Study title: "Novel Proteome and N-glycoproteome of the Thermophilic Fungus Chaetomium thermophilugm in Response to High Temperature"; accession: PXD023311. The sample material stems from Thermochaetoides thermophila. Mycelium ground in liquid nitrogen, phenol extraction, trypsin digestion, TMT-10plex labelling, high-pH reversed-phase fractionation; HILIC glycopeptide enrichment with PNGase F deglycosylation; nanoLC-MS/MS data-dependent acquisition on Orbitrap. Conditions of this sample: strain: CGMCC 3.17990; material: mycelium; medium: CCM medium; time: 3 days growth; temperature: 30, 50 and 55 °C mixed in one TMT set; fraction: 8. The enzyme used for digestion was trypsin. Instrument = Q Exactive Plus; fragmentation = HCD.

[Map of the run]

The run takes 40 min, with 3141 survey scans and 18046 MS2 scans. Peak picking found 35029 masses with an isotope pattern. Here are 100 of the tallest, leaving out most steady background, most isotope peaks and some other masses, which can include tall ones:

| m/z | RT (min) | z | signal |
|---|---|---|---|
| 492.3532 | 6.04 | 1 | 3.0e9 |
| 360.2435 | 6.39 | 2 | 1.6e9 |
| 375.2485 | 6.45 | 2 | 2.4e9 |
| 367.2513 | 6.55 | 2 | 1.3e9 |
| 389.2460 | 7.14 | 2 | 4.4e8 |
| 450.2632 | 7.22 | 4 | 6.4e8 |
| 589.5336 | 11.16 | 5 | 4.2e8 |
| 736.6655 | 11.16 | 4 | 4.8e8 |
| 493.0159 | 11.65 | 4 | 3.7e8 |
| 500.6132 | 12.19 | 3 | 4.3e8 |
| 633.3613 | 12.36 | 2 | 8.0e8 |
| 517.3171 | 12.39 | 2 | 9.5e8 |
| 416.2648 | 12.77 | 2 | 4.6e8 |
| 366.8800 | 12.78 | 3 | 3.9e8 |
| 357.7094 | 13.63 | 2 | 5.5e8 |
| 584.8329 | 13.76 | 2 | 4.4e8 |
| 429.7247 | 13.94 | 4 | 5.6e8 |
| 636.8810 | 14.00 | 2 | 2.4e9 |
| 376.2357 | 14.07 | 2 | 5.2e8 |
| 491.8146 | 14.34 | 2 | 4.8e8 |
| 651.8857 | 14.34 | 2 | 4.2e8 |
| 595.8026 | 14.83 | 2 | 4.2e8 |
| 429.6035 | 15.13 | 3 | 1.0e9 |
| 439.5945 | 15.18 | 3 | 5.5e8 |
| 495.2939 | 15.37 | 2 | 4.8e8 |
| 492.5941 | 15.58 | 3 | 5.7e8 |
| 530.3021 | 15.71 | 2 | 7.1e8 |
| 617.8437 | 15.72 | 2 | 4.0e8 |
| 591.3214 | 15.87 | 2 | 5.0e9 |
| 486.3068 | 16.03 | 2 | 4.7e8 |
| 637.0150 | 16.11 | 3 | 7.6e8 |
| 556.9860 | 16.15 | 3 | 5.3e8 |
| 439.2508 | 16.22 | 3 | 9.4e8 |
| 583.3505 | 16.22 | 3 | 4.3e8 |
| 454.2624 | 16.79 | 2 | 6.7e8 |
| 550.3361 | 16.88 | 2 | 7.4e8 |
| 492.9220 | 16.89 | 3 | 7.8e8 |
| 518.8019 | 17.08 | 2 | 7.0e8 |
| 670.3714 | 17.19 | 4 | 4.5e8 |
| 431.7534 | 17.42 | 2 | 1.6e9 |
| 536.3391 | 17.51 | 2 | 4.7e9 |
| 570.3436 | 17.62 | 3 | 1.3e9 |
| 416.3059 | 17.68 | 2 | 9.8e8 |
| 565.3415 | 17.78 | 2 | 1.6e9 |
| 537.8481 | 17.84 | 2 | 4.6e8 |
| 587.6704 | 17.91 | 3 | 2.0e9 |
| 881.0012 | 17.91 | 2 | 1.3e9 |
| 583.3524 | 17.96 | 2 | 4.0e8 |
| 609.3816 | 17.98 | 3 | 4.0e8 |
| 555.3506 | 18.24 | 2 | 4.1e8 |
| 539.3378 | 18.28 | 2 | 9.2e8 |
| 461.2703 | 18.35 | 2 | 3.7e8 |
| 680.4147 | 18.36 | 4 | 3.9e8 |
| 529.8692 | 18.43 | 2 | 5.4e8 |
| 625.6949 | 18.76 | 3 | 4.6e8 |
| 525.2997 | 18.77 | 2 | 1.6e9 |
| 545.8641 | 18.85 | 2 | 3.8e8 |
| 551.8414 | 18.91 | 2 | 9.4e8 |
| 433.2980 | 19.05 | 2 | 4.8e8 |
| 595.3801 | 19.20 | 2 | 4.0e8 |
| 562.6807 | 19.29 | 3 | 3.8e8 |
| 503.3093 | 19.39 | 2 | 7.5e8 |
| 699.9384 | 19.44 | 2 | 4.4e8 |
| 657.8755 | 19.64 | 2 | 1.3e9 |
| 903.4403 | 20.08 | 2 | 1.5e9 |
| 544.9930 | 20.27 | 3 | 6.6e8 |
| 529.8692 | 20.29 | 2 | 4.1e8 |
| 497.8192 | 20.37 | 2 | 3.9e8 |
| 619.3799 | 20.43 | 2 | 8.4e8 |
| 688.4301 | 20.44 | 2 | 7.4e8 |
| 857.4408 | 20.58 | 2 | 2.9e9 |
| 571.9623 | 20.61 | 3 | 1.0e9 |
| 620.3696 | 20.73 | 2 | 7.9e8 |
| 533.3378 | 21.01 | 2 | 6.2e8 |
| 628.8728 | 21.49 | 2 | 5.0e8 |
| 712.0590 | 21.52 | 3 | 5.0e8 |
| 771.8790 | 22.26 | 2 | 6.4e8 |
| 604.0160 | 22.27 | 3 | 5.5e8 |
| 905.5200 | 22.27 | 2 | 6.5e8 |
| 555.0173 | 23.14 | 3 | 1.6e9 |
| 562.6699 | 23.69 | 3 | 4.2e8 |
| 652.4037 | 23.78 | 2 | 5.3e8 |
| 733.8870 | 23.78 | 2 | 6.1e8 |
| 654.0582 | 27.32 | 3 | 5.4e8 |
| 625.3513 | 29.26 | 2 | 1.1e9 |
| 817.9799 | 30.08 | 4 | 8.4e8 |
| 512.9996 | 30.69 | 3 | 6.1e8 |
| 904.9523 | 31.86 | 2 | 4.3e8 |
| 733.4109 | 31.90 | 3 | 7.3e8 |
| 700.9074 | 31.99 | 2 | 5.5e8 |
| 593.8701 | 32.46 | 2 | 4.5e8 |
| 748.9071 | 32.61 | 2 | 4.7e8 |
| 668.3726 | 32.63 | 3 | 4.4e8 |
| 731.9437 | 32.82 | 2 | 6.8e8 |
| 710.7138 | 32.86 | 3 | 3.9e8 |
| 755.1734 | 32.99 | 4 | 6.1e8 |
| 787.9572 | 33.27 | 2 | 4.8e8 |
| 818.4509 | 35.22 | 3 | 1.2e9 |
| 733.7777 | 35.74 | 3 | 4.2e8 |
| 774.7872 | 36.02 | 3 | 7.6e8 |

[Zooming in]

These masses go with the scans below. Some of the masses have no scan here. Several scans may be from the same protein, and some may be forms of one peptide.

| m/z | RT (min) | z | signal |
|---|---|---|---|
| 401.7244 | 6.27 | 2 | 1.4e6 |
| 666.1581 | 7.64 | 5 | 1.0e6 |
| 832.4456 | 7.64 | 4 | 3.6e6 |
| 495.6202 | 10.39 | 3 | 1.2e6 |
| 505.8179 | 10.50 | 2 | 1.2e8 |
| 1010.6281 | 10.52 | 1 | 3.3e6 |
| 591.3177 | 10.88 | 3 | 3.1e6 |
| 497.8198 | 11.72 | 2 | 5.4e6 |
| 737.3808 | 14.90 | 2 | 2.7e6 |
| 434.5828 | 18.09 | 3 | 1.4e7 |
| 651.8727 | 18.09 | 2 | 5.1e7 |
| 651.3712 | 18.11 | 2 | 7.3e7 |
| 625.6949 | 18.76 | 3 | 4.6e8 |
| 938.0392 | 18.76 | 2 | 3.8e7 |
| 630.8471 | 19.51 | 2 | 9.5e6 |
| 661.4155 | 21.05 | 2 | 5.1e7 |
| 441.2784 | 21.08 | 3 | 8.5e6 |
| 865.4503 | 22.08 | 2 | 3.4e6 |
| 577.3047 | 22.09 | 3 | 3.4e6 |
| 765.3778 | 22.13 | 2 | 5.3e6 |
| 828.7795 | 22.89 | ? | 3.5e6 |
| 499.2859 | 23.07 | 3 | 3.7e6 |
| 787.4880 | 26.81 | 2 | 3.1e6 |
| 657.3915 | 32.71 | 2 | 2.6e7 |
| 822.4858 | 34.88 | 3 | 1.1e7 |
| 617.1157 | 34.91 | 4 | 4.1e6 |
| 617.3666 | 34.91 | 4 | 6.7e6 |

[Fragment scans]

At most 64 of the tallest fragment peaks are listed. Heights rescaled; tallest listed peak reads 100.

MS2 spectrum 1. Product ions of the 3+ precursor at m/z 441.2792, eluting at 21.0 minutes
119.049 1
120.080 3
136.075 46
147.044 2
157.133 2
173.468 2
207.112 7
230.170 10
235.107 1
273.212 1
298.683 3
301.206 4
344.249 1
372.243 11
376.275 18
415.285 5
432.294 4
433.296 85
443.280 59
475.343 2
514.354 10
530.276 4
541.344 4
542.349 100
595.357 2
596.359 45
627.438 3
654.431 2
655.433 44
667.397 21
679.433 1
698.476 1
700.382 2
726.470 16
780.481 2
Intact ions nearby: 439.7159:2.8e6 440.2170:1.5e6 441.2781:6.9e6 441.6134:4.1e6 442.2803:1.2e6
Peak assignments:
ion	m/z
y1	376.28
y2	433.30
y3	596.36
y3++	298.68
y4	667.40
y5	780.48
b1	301.21
b2	372.24
b3	443.28
b4	542.35
b5	655.43
b6	726.47
a1	273.21
a2	344.25
a3	415.29
a4	514.35
a5	627.44
a6	698.48
AY-CO internal	207.11
AY internal	235.11
imm(Y)	136.08
cleaved tag	230.17
Putative peptide: [+229.1629]-AAAVLAYGK[+229.1629]
Probability correct: 0.99
Alternatives: none close

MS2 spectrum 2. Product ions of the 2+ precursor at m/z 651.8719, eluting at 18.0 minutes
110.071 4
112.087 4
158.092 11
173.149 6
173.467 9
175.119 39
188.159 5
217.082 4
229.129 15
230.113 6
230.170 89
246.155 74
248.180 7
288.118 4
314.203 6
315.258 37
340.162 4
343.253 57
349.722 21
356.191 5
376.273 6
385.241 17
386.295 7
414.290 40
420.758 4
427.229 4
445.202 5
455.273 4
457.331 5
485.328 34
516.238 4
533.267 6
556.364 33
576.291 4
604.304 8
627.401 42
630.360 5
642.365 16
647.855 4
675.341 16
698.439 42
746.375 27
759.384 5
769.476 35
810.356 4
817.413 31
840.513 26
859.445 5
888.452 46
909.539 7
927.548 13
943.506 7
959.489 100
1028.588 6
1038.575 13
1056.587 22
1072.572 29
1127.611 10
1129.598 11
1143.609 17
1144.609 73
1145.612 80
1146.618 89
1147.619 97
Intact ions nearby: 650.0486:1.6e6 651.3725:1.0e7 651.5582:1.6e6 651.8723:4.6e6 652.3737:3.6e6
Peak assignments:
ion	m/z
y1	175.12
y2	246.16
y5	533.27
y6	604.30
y7	675.34
y8	746.38
y9	817.41
y10	888.45
y11	959.49
b1	343.25
b2	414.29
b3	485.33
b4	556.36
b5	627.40
b6	698.44
b7	769.48
b8	840.51
b9	927.55
b10	1056.59
y1-NH3	158.09
y2-NH3	229.13
y4-NH3	445.20
y5-NH3	516.24
b9-H2O	909.54
b10-H2O	1038.58
a1	315.26
a2	386.30
a3	457.33
a10	1028.59
parent-H2O++	642.37
SE internal	217.08
AAS internal	230.11
ASE internal	288.12
imm(R-NH3)	112.09
cleaved tag	230.17
Putative peptide: [+229.1629]-LAAAAAAASEAR isolated at M+1
Probability correct: 0.99
Alternatives: none close

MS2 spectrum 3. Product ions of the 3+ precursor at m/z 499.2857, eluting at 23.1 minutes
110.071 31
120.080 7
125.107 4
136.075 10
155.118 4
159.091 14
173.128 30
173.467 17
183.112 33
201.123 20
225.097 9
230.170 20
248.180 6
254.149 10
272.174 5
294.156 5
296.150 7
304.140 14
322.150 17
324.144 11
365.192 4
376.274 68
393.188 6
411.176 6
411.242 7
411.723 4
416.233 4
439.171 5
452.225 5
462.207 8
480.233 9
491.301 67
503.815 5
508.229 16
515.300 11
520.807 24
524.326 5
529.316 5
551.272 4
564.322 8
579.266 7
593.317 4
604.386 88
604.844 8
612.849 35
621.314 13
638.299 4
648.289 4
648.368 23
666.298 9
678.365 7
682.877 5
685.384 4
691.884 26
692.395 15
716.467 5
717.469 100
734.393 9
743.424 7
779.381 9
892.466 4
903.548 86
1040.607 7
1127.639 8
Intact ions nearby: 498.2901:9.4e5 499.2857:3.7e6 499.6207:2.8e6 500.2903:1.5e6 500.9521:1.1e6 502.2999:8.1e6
Peak assignments:
ion	m/z
y1	376.27
y2	491.30
y3	604.39
y4	717.47
y5	903.55
y6	1040.61
y6++	520.81
y7	1127.64
y7++	564.32
y8++	612.85
y9++	648.37
y10++	691.88
b2	201.12
b7	779.38
b8	892.47
y10-H2O++	682.88
b2-H2O	183.11
b3-H2O	254.15
a2	173.13
SH internal	225.10
HW-CO internal	296.15
PSH-H2O internal	304.14
PSH internal	322.15
HW internal	324.14
APSH internal	393.19
SHW internal	411.18
PSHW internal	508.23
PSHWL internal	621.31
PSHWLL internal	734.39
imm(H)	110.07
imm(W)	159.09
cleaved tag	230.17
Putative peptide: LSAPSHWLLDK[+229.1629]
Probability correct: 0.99
Alternatives: none close

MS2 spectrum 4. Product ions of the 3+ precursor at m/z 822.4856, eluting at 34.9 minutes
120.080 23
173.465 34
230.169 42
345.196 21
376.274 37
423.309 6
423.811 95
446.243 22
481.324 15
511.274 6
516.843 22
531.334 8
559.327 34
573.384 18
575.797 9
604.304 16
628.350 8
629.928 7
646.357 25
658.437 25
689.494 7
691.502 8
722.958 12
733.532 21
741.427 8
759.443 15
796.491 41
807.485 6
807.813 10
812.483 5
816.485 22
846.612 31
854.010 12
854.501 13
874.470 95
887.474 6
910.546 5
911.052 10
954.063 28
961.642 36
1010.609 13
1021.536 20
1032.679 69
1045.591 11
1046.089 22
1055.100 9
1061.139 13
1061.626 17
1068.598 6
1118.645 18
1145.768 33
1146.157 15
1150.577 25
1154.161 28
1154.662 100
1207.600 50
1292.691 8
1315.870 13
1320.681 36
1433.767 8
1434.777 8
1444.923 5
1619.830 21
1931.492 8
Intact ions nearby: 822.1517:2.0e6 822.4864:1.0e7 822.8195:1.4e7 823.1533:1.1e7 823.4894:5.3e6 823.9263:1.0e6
Peak assignments:
ion	m/z
y1	376.27
y2	733.53
y3	846.61
y3++	423.81
y4	961.64
y4++	481.32
y5	1032.68
y5++	516.84
y6	1145.77
y6++	573.38
y7++	629.93
y8	1315.87
y8++	658.44
y9++	722.96
y10++	796.49
y11++	854.01
y12++	910.55
y13++	954.06
y14++	1010.61
b1	345.20
b2	446.24
b3	559.33
b4	646.36
b5	759.44
b6	874.47
b7	1021.54
b8	1150.58
b9	1207.60
b10	1320.68
b11	1433.77
b13	1619.83
b15++	1045.59
b4-H2O	628.35
b5-H2O	741.43
a3	531.33
a10	1292.69
parent-H2O+++	816.49
imm(F)	120.08
cleaved tag	230.17
y12++ M+1	911.05
b15++ M+1	1046.09
b11 M+1	1434.78
Putative peptide: [+229.1629]-DTISLDFEGLIADIK[+229.1629]K[+229.1629]
Probability correct: 0.99
Alternatives: none close

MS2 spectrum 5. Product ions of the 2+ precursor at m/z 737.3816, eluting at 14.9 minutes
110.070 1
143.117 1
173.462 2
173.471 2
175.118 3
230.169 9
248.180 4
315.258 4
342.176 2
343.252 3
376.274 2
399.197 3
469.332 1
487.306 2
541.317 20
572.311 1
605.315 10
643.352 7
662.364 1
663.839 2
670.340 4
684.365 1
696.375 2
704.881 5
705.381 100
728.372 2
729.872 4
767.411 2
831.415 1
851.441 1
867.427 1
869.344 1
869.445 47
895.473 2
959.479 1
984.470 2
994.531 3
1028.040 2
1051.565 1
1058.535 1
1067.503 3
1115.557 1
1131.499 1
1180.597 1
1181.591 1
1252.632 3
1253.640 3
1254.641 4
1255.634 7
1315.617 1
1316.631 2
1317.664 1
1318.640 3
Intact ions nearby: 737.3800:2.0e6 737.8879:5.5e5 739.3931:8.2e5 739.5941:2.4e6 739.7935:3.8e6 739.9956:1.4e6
Peak assignments:
ion	m/z
y1	175.12
y6	572.31
y7	643.35
y9	869.45
y10	984.47
y11	1131.50
b1	343.25
b3	605.32
b5	831.42
b7	959.48
b8	1058.54
b9	1115.56
y3-NH3	342.18
y4-NH3	399.20
y9-H2O	851.44
y11-CH4SO	1067.50
b3-CH4SO	541.32
b4-H2O	684.37
b5-CH4SO	767.41
b7-CH4SO	895.47
b8-CH4SO	994.53
b9-CH4SO	1051.57
a1	315.26
parent-CH4SO++	705.38
parent-H2O++	728.37
cleaved tag	230.17
Putative peptide: [+229.1629]-LM[+15.9949]DPEAGVGPSR
Probability correct: 0.99
Alternatives: none close

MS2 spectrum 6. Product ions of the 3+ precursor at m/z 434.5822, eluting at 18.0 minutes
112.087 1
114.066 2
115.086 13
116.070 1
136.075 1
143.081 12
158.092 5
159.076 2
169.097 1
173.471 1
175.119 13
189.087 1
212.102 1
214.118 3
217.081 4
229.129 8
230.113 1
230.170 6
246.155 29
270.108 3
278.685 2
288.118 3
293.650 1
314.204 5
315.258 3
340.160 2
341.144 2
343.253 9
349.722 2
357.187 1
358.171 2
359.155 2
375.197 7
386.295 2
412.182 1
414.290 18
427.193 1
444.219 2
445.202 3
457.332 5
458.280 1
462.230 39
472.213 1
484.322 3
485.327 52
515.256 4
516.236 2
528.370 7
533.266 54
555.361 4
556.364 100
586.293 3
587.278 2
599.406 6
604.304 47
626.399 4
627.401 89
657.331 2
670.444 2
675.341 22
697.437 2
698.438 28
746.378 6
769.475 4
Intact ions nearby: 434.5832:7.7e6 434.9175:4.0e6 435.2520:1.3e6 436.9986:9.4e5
Peak assignments:
ion	m/z
y1	175.12
y2	246.16
y3	375.20
y4	462.23
y5	533.27
y6	604.30
y7	675.34
y8	746.38
b1	343.25
b2	414.29
b3	485.33
b4	556.36
b5	627.40
b6	698.44
b7	769.48
y1-NH3	158.09
y2-NH3	229.13
y3-H2O	357.19
y3-NH3	358.17
y4-H2O	444.22
y4-NH3	445.20
y5-H2O	515.26
y5-NH3	516.24
y6-H2O	586.29
y6-NH3	587.28
y6-H2O++	293.65
y7-H2O	657.33
a1	315.26
a2	386.30
a3	457.33
a4	528.37
a5	599.41
a6	670.44
AA-CO internal	115.09
AA internal	143.08
AS internal	159.08
SE-CO internal	189.09
AAS-H2O internal	212.10
AAA internal	214.12
SE internal	217.08
AAS internal	230.11
ASE-H2O internal	270.11
ASE internal	288.12
AASE internal	359.16
imm(R-NH3)	112.09
cleaved tag	230.17
Putative peptide: [+229.1629]-LAAAAAAASEAR
Probability correct: 0.99
Alternatives: none close

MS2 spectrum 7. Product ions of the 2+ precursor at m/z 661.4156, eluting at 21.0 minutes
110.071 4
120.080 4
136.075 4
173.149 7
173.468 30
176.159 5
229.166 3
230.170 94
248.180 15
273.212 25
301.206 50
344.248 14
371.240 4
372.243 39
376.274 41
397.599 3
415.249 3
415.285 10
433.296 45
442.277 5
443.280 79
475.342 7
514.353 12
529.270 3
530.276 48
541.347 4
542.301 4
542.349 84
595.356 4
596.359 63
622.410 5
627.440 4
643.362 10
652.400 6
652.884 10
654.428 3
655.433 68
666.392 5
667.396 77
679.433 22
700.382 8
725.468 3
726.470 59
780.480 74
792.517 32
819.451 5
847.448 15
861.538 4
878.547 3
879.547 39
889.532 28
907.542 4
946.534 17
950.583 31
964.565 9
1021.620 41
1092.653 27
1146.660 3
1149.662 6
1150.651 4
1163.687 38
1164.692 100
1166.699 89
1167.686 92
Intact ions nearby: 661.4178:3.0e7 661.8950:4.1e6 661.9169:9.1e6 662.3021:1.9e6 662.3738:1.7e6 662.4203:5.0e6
The same neutral mass as scan 1, in a different charge state and at about the same time. Shared peaks include scan 1's b4, b5, b6, y1, y2, y3, y4 and y5.
Peak assignments:
ion	m/z
y1	376.27
y2	433.30
y3	596.36
y4	667.40
y5	780.48
y6	879.55
y7	950.58
y8	1021.62
b1	301.21
b2	372.24
b3	443.28
b4	542.35
b5	655.43
b6	726.47
b7	889.53
a1	273.21
a2	344.25
a3	415.29
a4	514.35
a5	627.44
a7	861.54
imm(Y)	136.08
cleaved tag	230.17
Putative peptide: [+229.1629]-AAAVLAYGK[+229.1629]
Probability correct: 0.99
Alternatives: none close

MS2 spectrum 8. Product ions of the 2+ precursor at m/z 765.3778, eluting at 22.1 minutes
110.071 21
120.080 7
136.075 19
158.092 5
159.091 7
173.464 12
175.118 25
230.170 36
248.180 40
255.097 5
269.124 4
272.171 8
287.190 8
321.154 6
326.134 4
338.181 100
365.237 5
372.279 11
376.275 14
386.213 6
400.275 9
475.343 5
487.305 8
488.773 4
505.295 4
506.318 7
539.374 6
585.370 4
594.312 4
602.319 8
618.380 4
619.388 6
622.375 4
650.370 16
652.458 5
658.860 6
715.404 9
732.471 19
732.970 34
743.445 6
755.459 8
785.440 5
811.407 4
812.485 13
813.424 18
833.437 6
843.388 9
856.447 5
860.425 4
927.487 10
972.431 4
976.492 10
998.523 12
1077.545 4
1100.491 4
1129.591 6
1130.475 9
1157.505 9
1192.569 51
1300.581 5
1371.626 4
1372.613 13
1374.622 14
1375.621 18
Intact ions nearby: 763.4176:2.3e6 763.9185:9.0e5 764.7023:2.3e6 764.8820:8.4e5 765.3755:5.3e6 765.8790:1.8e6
Peak assignments:
ion	m/z
y1	175.12
y2	338.18
y8	1130.48
b1	287.19
b2	400.28
b3	487.31
b4	650.37
b5	813.42
b6	976.49
b7	1077.55
b8	1192.57
y1-NH3	158.09
y2-NH3	321.15
a2	372.28
a4	622.38
a5	785.44
imm(Y)	136.08
cleaved tag	230.17
Putative peptide: [+229.1629]-GISYYYTDYR
Probability correct: 0.99
Alternatives: none close

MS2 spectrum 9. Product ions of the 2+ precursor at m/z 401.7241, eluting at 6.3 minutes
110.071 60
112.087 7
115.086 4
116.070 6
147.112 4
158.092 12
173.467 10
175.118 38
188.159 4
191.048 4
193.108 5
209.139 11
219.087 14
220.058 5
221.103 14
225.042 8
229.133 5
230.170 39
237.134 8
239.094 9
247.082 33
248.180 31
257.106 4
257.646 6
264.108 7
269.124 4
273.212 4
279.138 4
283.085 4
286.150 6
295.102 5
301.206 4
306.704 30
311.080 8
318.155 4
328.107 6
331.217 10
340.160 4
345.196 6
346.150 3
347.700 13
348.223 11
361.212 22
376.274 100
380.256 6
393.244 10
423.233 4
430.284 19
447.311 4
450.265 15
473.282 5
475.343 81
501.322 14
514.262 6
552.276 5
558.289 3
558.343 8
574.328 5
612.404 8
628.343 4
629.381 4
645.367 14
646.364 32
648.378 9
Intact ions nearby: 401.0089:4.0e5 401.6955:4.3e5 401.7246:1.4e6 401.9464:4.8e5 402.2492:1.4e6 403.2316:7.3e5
Peak assignments: nothing assigned
Putative peptide: not identified

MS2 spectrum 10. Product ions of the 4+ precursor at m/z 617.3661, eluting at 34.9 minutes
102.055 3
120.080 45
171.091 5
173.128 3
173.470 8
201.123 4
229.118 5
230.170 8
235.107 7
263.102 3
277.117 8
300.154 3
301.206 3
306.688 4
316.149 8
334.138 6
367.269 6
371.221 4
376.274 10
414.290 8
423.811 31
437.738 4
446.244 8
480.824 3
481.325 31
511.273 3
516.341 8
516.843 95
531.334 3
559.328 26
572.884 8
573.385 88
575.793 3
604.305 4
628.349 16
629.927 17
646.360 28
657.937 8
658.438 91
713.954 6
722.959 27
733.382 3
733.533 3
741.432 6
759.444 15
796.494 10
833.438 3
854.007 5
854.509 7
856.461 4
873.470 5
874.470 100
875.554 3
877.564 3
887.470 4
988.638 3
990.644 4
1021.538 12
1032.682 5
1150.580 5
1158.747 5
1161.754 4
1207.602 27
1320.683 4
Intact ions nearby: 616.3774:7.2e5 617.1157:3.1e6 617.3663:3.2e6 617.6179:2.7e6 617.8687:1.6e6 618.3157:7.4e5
Peak assignments:
ion	m/z
y1	376.27
y2	733.53
y2++	367.27
y3++	423.81
y4++	481.33
y5	1032.68
y5++	516.84
y6++	573.39
y7++	629.93
y8++	658.44
y9++	722.96
y10++	796.49
y10+++	531.33
y11++	854.01
b2	446.24
b3	559.33
b4	646.36
b5	759.44
b6	874.47
b7	1021.54
b8	1150.58
b9	1207.60
b10	1320.68
y9-H2O++	713.95
b4-H2O	628.35
b5-H2O	741.43
b6-H2O	856.46
IS-CO internal	173.13
IS internal	201.12
LD internal	229.12
DF-CO internal	235.11
DF internal	263.10
FE internal	277.12
EGL internal	300.15
SLD internal	316.15
FEG internal	334.14
imm(E)	102.06
imm(F)	120.08
cleaved tag	230.17
y11++ M+1	854.51
Putative peptide: [+229.1629]-DTISLDFEGLIADIK[+229.1629]K[+229.1629] isolated at M+1
Probability correct: 0.99
Alternatives: none close

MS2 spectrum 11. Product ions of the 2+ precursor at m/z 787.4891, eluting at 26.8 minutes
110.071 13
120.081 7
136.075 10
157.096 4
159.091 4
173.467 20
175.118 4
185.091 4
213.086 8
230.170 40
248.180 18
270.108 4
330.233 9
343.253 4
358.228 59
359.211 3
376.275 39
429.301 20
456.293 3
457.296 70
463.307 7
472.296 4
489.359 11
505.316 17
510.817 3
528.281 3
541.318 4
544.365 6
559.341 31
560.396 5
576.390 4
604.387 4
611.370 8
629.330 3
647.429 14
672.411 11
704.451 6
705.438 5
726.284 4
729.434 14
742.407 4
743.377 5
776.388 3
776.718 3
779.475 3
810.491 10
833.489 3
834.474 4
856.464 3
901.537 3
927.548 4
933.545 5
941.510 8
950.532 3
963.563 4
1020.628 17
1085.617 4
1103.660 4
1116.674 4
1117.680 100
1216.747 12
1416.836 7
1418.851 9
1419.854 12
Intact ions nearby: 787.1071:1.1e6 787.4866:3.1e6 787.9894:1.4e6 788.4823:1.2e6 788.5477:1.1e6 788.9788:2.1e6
Peak assignments:
ion	m/z
y1	376.28
y2	489.36
y3	560.40
y4	647.43
y5	810.49
y7	1020.63
y7++	510.82
y8	1117.68
y8++	559.34
y9	1216.75
b1	358.23
b2	457.30
b6	927.55
b8	1085.62
a1	330.23
a2	429.30
PPLYSA internal	629.33
imm(Y)	136.08
cleaved tag	230.17
Putative peptide: [+229.1629]-QVPPLYSALK[+229.1629]
Probability correct: 0.99
Alternatives: none close

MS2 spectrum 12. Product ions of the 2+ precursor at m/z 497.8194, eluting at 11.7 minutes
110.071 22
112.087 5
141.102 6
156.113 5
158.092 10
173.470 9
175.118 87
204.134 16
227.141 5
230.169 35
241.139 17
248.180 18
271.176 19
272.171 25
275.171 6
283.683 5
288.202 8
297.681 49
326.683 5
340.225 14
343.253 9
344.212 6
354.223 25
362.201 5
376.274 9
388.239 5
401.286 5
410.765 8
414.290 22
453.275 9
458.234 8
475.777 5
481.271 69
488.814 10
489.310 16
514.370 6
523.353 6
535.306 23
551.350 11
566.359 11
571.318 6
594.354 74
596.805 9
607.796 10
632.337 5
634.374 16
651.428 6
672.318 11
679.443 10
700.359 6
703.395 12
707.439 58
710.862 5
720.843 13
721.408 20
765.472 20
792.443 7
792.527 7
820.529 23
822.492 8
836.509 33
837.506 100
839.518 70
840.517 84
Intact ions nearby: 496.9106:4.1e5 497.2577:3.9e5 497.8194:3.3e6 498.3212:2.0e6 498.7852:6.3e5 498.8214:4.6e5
Peak assignments:
ion	m/z
y1	175.12
y2	288.20
y3	401.29
y4	514.37
y5	651.43
b2	344.21
b3	481.27
b4	594.35
b4++	297.68
b5	707.44
b5++	354.22
b6	820.53
b6++	410.77
y1-NH3	158.09
y2-NH3	271.18
a3	453.28
a4	566.36
a5	679.44
a6	792.53
parent-H2O++	488.81
parent-NH3++	489.31
imm(H)	110.07
imm(R-NH3)	112.09
cleaved tag	230.17
Putative peptide: [+229.1629]-GGHLILR
Probability correct: 0.95
Alternatives: none close

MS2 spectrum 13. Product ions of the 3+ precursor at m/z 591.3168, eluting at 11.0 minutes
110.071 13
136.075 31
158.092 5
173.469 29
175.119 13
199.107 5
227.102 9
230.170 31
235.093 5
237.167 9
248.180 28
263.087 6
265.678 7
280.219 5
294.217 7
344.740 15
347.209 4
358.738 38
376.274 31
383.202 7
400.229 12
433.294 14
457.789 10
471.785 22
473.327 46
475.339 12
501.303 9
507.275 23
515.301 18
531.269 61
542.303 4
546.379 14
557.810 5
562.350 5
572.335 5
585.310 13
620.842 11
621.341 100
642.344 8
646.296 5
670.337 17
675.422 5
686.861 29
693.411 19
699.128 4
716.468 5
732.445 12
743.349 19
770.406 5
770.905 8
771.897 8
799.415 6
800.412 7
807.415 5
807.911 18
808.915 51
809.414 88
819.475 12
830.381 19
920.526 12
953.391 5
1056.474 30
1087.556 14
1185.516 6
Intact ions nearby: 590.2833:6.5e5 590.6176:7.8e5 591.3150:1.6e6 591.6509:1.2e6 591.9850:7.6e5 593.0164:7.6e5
Peak assignments:
ion	m/z
y1	175.12
y4	400.23
y5	531.27
y6	646.30
y7	743.35
y8	830.38
y10	1056.47
y11	1185.52
b1++	294.22
b2	716.47
b2++	358.74
b4++	471.79
b5++	515.30
b7++	621.34
b8++	686.86
b10++	770.91
b11++	799.42
y1-NH3	158.09
y4-NH3	383.20
parent-H2O+++	585.31
cleaved tag	230.17
Putative peptide: [+229.1629]-K[+229.1629]EPESPDMPAGR
Probability correct: 0.99
Alternatives: none close

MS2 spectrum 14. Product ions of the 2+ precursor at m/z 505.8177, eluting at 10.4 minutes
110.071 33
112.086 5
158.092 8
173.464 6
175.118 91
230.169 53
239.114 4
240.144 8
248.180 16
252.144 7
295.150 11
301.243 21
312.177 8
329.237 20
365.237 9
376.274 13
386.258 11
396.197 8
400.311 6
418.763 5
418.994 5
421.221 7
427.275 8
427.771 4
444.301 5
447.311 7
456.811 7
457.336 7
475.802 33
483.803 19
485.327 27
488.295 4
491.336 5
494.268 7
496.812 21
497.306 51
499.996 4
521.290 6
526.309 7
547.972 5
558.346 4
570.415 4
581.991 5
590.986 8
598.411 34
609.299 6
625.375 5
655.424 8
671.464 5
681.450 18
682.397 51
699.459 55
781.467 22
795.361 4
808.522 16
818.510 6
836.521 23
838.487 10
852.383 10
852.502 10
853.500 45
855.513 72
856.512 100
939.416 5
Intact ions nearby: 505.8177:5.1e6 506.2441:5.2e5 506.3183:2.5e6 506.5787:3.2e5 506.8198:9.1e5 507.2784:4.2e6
Peak assignments:
ion	m/z
y1	175.12
y2	312.18
y4	526.31
y5	625.38
y6	682.40
b1	329.24
b2	386.26
b3	485.33
b4	598.41
b5	699.46
b6	836.52
b6++	418.76
y1-NH3	158.09
y2-NH3	295.15
y3-NH3	396.20
b5-H2O	681.45
b6-H2O	818.51
a1	301.24
a3	457.34
a4	570.42
a5	671.46
a6	808.52
parent-H2O++	496.81
parent-NH3++	497.31
TH internal	239.11
imm(H)	110.07
imm(R-NH3)	112.09
cleaved tag	230.17
Putative peptide: [+229.1629]-VGVITHR
Probability correct: 0.99
Alternatives: none close

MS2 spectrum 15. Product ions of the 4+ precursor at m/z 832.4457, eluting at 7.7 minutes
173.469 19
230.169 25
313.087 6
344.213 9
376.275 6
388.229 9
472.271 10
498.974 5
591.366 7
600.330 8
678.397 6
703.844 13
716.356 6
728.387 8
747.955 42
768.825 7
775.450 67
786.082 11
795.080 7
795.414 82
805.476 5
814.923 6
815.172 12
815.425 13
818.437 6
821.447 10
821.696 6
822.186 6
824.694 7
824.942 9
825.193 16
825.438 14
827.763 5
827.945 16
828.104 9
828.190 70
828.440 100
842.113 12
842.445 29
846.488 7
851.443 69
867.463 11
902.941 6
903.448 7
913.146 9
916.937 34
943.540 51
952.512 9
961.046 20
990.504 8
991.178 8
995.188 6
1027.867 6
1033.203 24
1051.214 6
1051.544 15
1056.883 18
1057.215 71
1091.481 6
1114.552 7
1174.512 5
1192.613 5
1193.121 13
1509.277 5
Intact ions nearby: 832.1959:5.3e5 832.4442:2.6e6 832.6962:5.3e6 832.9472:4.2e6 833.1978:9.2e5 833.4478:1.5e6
Peak assignments:
ion	m/z
y1	376.28
y3	591.37
y4	678.40
y5	775.45
y5++	388.23
y6	846.49
y7	943.54
y10++	747.96
y10+++	498.97
y14++	961.05
y23+++	952.51
y24+++	995.19
b1	344.21
b2	472.27
b3	600.33
b4	728.39
b5	815.43
b11++	703.84
b15++	916.94
b18++	1192.61
b18+++	795.41
b19+++	827.76
b20+++	851.44
parent-H2O++++	827.95
parent-NH3++++	828.19
cleaved tag	230.17
b19+++ M+1	828.10
parent-NH3++++ M+1	828.44
b18++ M+1	1193.12
Putative peptide: [+229.1629]-NQQQSSSSSSRPSQNPPK[+229.1629]PAPSSQK[+229.1629]
Probability correct: 0.99
Alternatives: none close

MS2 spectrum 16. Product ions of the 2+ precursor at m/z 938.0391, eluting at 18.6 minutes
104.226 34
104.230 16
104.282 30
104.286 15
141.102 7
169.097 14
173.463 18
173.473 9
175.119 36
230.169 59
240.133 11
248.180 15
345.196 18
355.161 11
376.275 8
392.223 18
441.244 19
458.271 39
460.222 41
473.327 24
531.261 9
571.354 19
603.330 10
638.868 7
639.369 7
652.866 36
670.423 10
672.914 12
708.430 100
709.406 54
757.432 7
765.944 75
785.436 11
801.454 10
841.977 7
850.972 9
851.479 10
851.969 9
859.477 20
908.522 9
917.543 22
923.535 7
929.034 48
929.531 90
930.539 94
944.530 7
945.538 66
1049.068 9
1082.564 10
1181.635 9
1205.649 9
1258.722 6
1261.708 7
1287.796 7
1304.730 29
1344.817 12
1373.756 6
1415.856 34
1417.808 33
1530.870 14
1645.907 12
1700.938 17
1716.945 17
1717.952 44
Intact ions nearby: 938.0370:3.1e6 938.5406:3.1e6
Peak assignments:
ion	m/z
y1	175.12
y4	458.27
y5	571.35
y6	670.42
y8	930.54
y9	1287.80
y10	1344.82
y10++	672.91
y11	1415.86
y11++	708.43
y12	1530.87
y12++	765.94
b1	345.20
b2	460.22
b3	531.26
b5	945.54
b7	1205.65
b7++	603.33
b8	1304.73
b8++	652.87
b9	1417.81
b9++	709.41
b11++	801.45
y4-NH3	441.24
y12-NH3++	757.43
b12-H2O++	841.98
a5	917.54
parent-H2O++	929.03
parent-NH3++	929.53
cleaved tag	230.17
Putative peptide: [+229.1629]-DDAGK[+229.1629]PYVLPSVR
Probability correct: 0.99
Alternatives: none close

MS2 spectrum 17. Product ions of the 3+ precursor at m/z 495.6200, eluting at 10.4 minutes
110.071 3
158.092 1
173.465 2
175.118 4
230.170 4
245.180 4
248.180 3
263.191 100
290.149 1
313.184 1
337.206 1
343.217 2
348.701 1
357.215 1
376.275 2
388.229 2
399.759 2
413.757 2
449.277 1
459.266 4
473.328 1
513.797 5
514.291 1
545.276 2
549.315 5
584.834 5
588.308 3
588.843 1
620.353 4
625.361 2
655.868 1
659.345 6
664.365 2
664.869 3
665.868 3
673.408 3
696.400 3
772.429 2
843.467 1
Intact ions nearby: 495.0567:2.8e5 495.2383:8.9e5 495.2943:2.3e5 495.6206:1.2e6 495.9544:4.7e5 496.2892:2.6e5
Peak assignments:
ion	m/z
y1	175.12
y4	388.23
y5	459.27
y6	588.31
y7	659.35
y8	772.43
y9	843.47
b4++	357.22
b5++	413.76
b6++	449.28
b7++	513.80
b8++	549.32
b9++	584.83
b10++	620.35
b11++	655.87
y1-NH3	158.09
b3-NH3	625.36
b3-NH3++	313.18
b4-NH3	696.40
b4-NH3++	348.70
cleaved tag	230.17
Putative peptide: [+229.1629]-RQQALAEAAAAR
Probability correct: 0.99
Alternatives: none close

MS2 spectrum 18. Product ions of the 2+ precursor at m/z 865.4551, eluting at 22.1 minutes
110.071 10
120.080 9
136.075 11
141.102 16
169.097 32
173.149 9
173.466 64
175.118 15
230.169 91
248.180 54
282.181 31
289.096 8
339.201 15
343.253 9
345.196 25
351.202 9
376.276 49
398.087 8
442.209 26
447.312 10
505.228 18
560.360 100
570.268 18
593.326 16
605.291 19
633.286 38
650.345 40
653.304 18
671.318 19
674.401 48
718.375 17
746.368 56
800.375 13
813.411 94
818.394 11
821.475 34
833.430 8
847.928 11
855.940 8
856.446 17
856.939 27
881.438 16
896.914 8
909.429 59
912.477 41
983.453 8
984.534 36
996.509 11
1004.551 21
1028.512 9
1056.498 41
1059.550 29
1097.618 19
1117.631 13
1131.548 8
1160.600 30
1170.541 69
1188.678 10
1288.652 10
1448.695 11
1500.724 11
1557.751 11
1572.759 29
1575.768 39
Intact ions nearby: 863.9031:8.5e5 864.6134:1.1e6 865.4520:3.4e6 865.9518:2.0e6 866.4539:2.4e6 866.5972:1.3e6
Peak assignments:
ion	m/z
y1	376.28
y3	560.36
y4	674.40
y5	821.48
y6	984.53
y7	1097.62
b1	345.20
b2	505.23
b3	633.29
b4	746.37
b5	909.43
b6	1056.50
b7	1170.54
a3	605.29
a4	718.38
a5	881.44
a6	1028.51
parent-H2O++	856.45
parent-NH3++	856.94
C[+57.0215]Q internal	289.10
imm(F)	120.08
imm(Y)	136.08
cleaved tag	230.17
Putative peptide: [+229.1629]-DC[+57.0215]QLYFNPSK[+229.1629]
Probability correct: 0.99
Alternatives: none close

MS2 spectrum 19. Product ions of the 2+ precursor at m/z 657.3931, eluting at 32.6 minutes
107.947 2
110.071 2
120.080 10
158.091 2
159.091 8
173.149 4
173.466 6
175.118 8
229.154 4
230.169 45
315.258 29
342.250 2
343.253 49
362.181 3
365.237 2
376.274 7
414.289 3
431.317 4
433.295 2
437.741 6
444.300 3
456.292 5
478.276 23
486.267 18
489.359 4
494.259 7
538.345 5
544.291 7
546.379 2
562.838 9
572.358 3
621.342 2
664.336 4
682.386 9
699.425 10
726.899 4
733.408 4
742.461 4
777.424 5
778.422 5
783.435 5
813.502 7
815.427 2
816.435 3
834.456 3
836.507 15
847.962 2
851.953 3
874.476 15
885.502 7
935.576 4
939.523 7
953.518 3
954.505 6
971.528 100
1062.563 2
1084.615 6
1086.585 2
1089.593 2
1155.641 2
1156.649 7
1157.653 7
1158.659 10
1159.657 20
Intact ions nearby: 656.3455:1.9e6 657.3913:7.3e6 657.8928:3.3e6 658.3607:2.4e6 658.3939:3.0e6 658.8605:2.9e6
Peak assignments:
ion	m/z
y1	175.12
y4	478.28
y6	664.34
y7	777.42
y8	874.48
y8++	437.74
y9	971.53
y9++	486.27
b1	343.25
b6	836.51
b7	935.58
y1-NH3	158.09
y3-NH3	362.18
y9-H2O	953.52
y9-NH3	954.51
a1	315.26
PPLAD internal	494.26
imm(F)	120.08
cleaved tag	230.17
Putative peptide: [+229.1629]-LPPLADVFGR
Probability correct: 0.99
Alternatives: none close

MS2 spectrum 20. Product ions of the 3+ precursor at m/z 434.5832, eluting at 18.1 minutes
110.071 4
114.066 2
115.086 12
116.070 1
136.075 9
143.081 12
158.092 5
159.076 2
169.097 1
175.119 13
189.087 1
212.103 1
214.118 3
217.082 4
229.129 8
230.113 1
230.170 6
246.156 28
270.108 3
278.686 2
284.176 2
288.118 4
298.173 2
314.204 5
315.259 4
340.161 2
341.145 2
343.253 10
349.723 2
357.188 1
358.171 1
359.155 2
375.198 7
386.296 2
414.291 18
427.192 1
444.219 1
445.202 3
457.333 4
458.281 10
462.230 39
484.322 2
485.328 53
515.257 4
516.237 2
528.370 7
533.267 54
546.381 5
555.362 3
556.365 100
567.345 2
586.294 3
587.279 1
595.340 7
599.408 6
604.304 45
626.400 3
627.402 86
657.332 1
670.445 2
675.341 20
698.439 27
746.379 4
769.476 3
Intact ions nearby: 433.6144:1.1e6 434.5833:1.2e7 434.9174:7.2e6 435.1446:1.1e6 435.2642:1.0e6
Same precursor as scan 6 and at about the same time. Shared peaks include scan 6's y1, y2, y3, y4, y5, y6, y7 and y8.
Peak assignments:
ion	m/z
y1	175.12
y2	246.16
y3	375.20
y4	462.23
y5	533.27
y6	604.30
y7	675.34
y8	746.38
b1	343.25
b2	414.29
b3	485.33
b4	556.37
b5	627.40
b6	698.44
b7	769.48
y1-NH3	158.09
y2-NH3	229.13
y3-H2O	357.19
y3-NH3	358.17
y4-H2O	444.22
y4-NH3	445.20
y5-H2O	515.26
y5-NH3	516.24
y6-H2O	586.29
y6-NH3	587.28
y7-H2O	657.33
a1	315.26
a2	386.30
a3	457.33
a4	528.37
a5	599.41
a6	670.45
AA-CO internal	115.09
AA internal	143.08
AS internal	159.08
SE-CO internal	189.09
AAS-H2O internal	212.10
AAA internal	214.12
SE internal	217.08
AAS internal	230.11
ASE-H2O internal	270.11
ASE internal	288.12
AASE internal	359.16
cleaved tag	230.17
Putative peptide: [+229.1629]-LAAAAAAASEAR
Probability correct: 0.99
Alternatives: none close

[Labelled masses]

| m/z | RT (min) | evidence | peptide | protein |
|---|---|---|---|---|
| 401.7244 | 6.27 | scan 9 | no label | - |
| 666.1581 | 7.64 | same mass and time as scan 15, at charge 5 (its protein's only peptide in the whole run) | [+229.1629]-NQQQSSSSSSRPSQNPPK[+229.1629]PAPSSQK[+229.1629] | Putative signal recognition particle protein (G0RYJ0) (rests on one peptide) |
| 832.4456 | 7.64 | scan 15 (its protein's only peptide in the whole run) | [+229.1629]-NQQQSSSSSSRPSQNPPK[+229.1629]PAPSSQK[+229.1629] | Putative signal recognition particle protein (G0RYJ0) (rests on one peptide) |
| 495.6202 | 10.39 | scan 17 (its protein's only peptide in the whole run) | [+229.1629]-RQQALAEAAAAR | DUF7918 domain-containing protein (G0SAM4) (rests on one peptide) |
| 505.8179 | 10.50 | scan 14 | [+229.1629]-VGVITHR | 40S ribosomal protein S4 (G0S1A6) |
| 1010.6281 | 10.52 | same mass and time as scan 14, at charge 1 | [+229.1629]-VGVITHR | 40S ribosomal protein S4 (G0S1A6) |
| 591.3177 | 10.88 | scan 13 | [+229.1629]-K[+229.1629]EPESPDMPAGR | Uncharacterized protein (G0S4Q6) |
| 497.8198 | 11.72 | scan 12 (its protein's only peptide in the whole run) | [+229.1629]-GGHLILR | Ubiquitin thioesterase OTU (G0SB53) (rests on one peptide) |
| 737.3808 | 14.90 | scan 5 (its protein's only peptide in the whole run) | [+229.1629]-LM[+15.9949]DPEAGVGPSR | Putative phosphate metabolism protein (G0S887) (rests on one peptide) |
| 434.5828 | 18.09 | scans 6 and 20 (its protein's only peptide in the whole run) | [+229.1629]-LAAAAAAASEAR | NADH-ubiquinone oxidoreductase-like protein (G0S086) (rests on one peptide) |
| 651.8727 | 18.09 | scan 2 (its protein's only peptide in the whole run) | [+229.1629]-LAAAAAAASEAR isolated at M+1 | NADH-ubiquinone oxidoreductase-like protein (G0S086) (rests on one peptide) |
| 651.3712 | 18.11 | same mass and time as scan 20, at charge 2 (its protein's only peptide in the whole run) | [+229.1629]-LAAAAAAASEAR | NADH-ubiquinone oxidoreductase-like protein (G0S086) (rests on one peptide) |
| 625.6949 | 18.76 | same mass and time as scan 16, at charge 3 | [+229.1629]-DDAGK[+229.1629]PYVLPSVR | Aspartate aminotransferase (G0RYU4) |
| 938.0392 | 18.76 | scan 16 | [+229.1629]-DDAGK[+229.1629]PYVLPSVR | Aspartate aminotransferase (G0RYU4) |
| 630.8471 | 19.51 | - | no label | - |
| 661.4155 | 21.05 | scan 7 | [+229.1629]-AAAVLAYGK[+229.1629] | Aspartate aminotransferase (G0RYU4) |
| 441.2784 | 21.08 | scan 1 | [+229.1629]-AAAVLAYGK[+229.1629] | Aspartate aminotransferase (G0RYU4) |
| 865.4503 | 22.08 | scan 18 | [+229.1629]-DC[+57.0215]QLYFNPSK[+229.1629] | tRNA pseudouridine(55) synthase (G0SE35) |
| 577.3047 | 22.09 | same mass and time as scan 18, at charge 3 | [+229.1629]-DC[+57.0215]QLYFNPSK[+229.1629] | tRNA pseudouridine(55) synthase (G0SE35) |
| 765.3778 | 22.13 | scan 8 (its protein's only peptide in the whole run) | [+229.1629]-GISYYYTDYR | Putative cell wall protein (G0SFX7) (rests on one peptide) |
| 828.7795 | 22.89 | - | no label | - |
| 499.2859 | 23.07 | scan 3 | LSAPSHWLLDK[+229.1629] | 40S ribosomal protein S4 (G0S1A6) |
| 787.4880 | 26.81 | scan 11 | [+229.1629]-QVPPLYSALK[+229.1629] | tRNA pseudouridine(55) synthase (G0SE35) |
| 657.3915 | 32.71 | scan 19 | [+229.1629]-LPPLADVFGR | Uncharacterized protein (G0S4Q6) |
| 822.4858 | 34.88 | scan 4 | [+229.1629]-DTISLDFEGLIADIK[+229.1629]K[+229.1629] | Aspartate aminotransferase (G0RYU4) |
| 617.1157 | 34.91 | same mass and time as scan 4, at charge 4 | [+229.1629]-DTISLDFEGLIADIK[+229.1629]K[+229.1629] | Aspartate aminotransferase (G0RYU4) |
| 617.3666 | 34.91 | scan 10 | [+229.1629]-DTISLDFEGLIADIK[+229.1629]K[+229.1629] isolated at M+1 | Aspartate aminotransferase (G0RYU4) |

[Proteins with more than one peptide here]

- Scans 1, 4, 7, 10 and 16: 3 peptides of Aspartate aminotransferase (CTHT_0000600, G0RYU4, Chaetomium thermophilum). These scans cover residues 62-74, 101-109 and 176-191 of its 421 residues.
- Scans 3 and 14: 2 peptides of 40S ribosomal protein S4 (CTHT_0012920, G0S1A6, Chaetomium thermophilum). These scans cover residues 12-22 and 192-198 of its 264 residues.
- Scans 11 and 18: 2 peptides of tRNA pseudouridine(55) synthase (CTHT_0062270, G0SE35, Chaetomium thermophilum). These scans cover residues 27-36 and 152-161 of its 454 residues.
- Scans 13 and 19: 2 peptides of Uncharacterized protein (CTHT_0023170, G0S4Q6, Chaetomium thermophilum). These scans cover residues 101-112 and 285-294 of its 526 residues.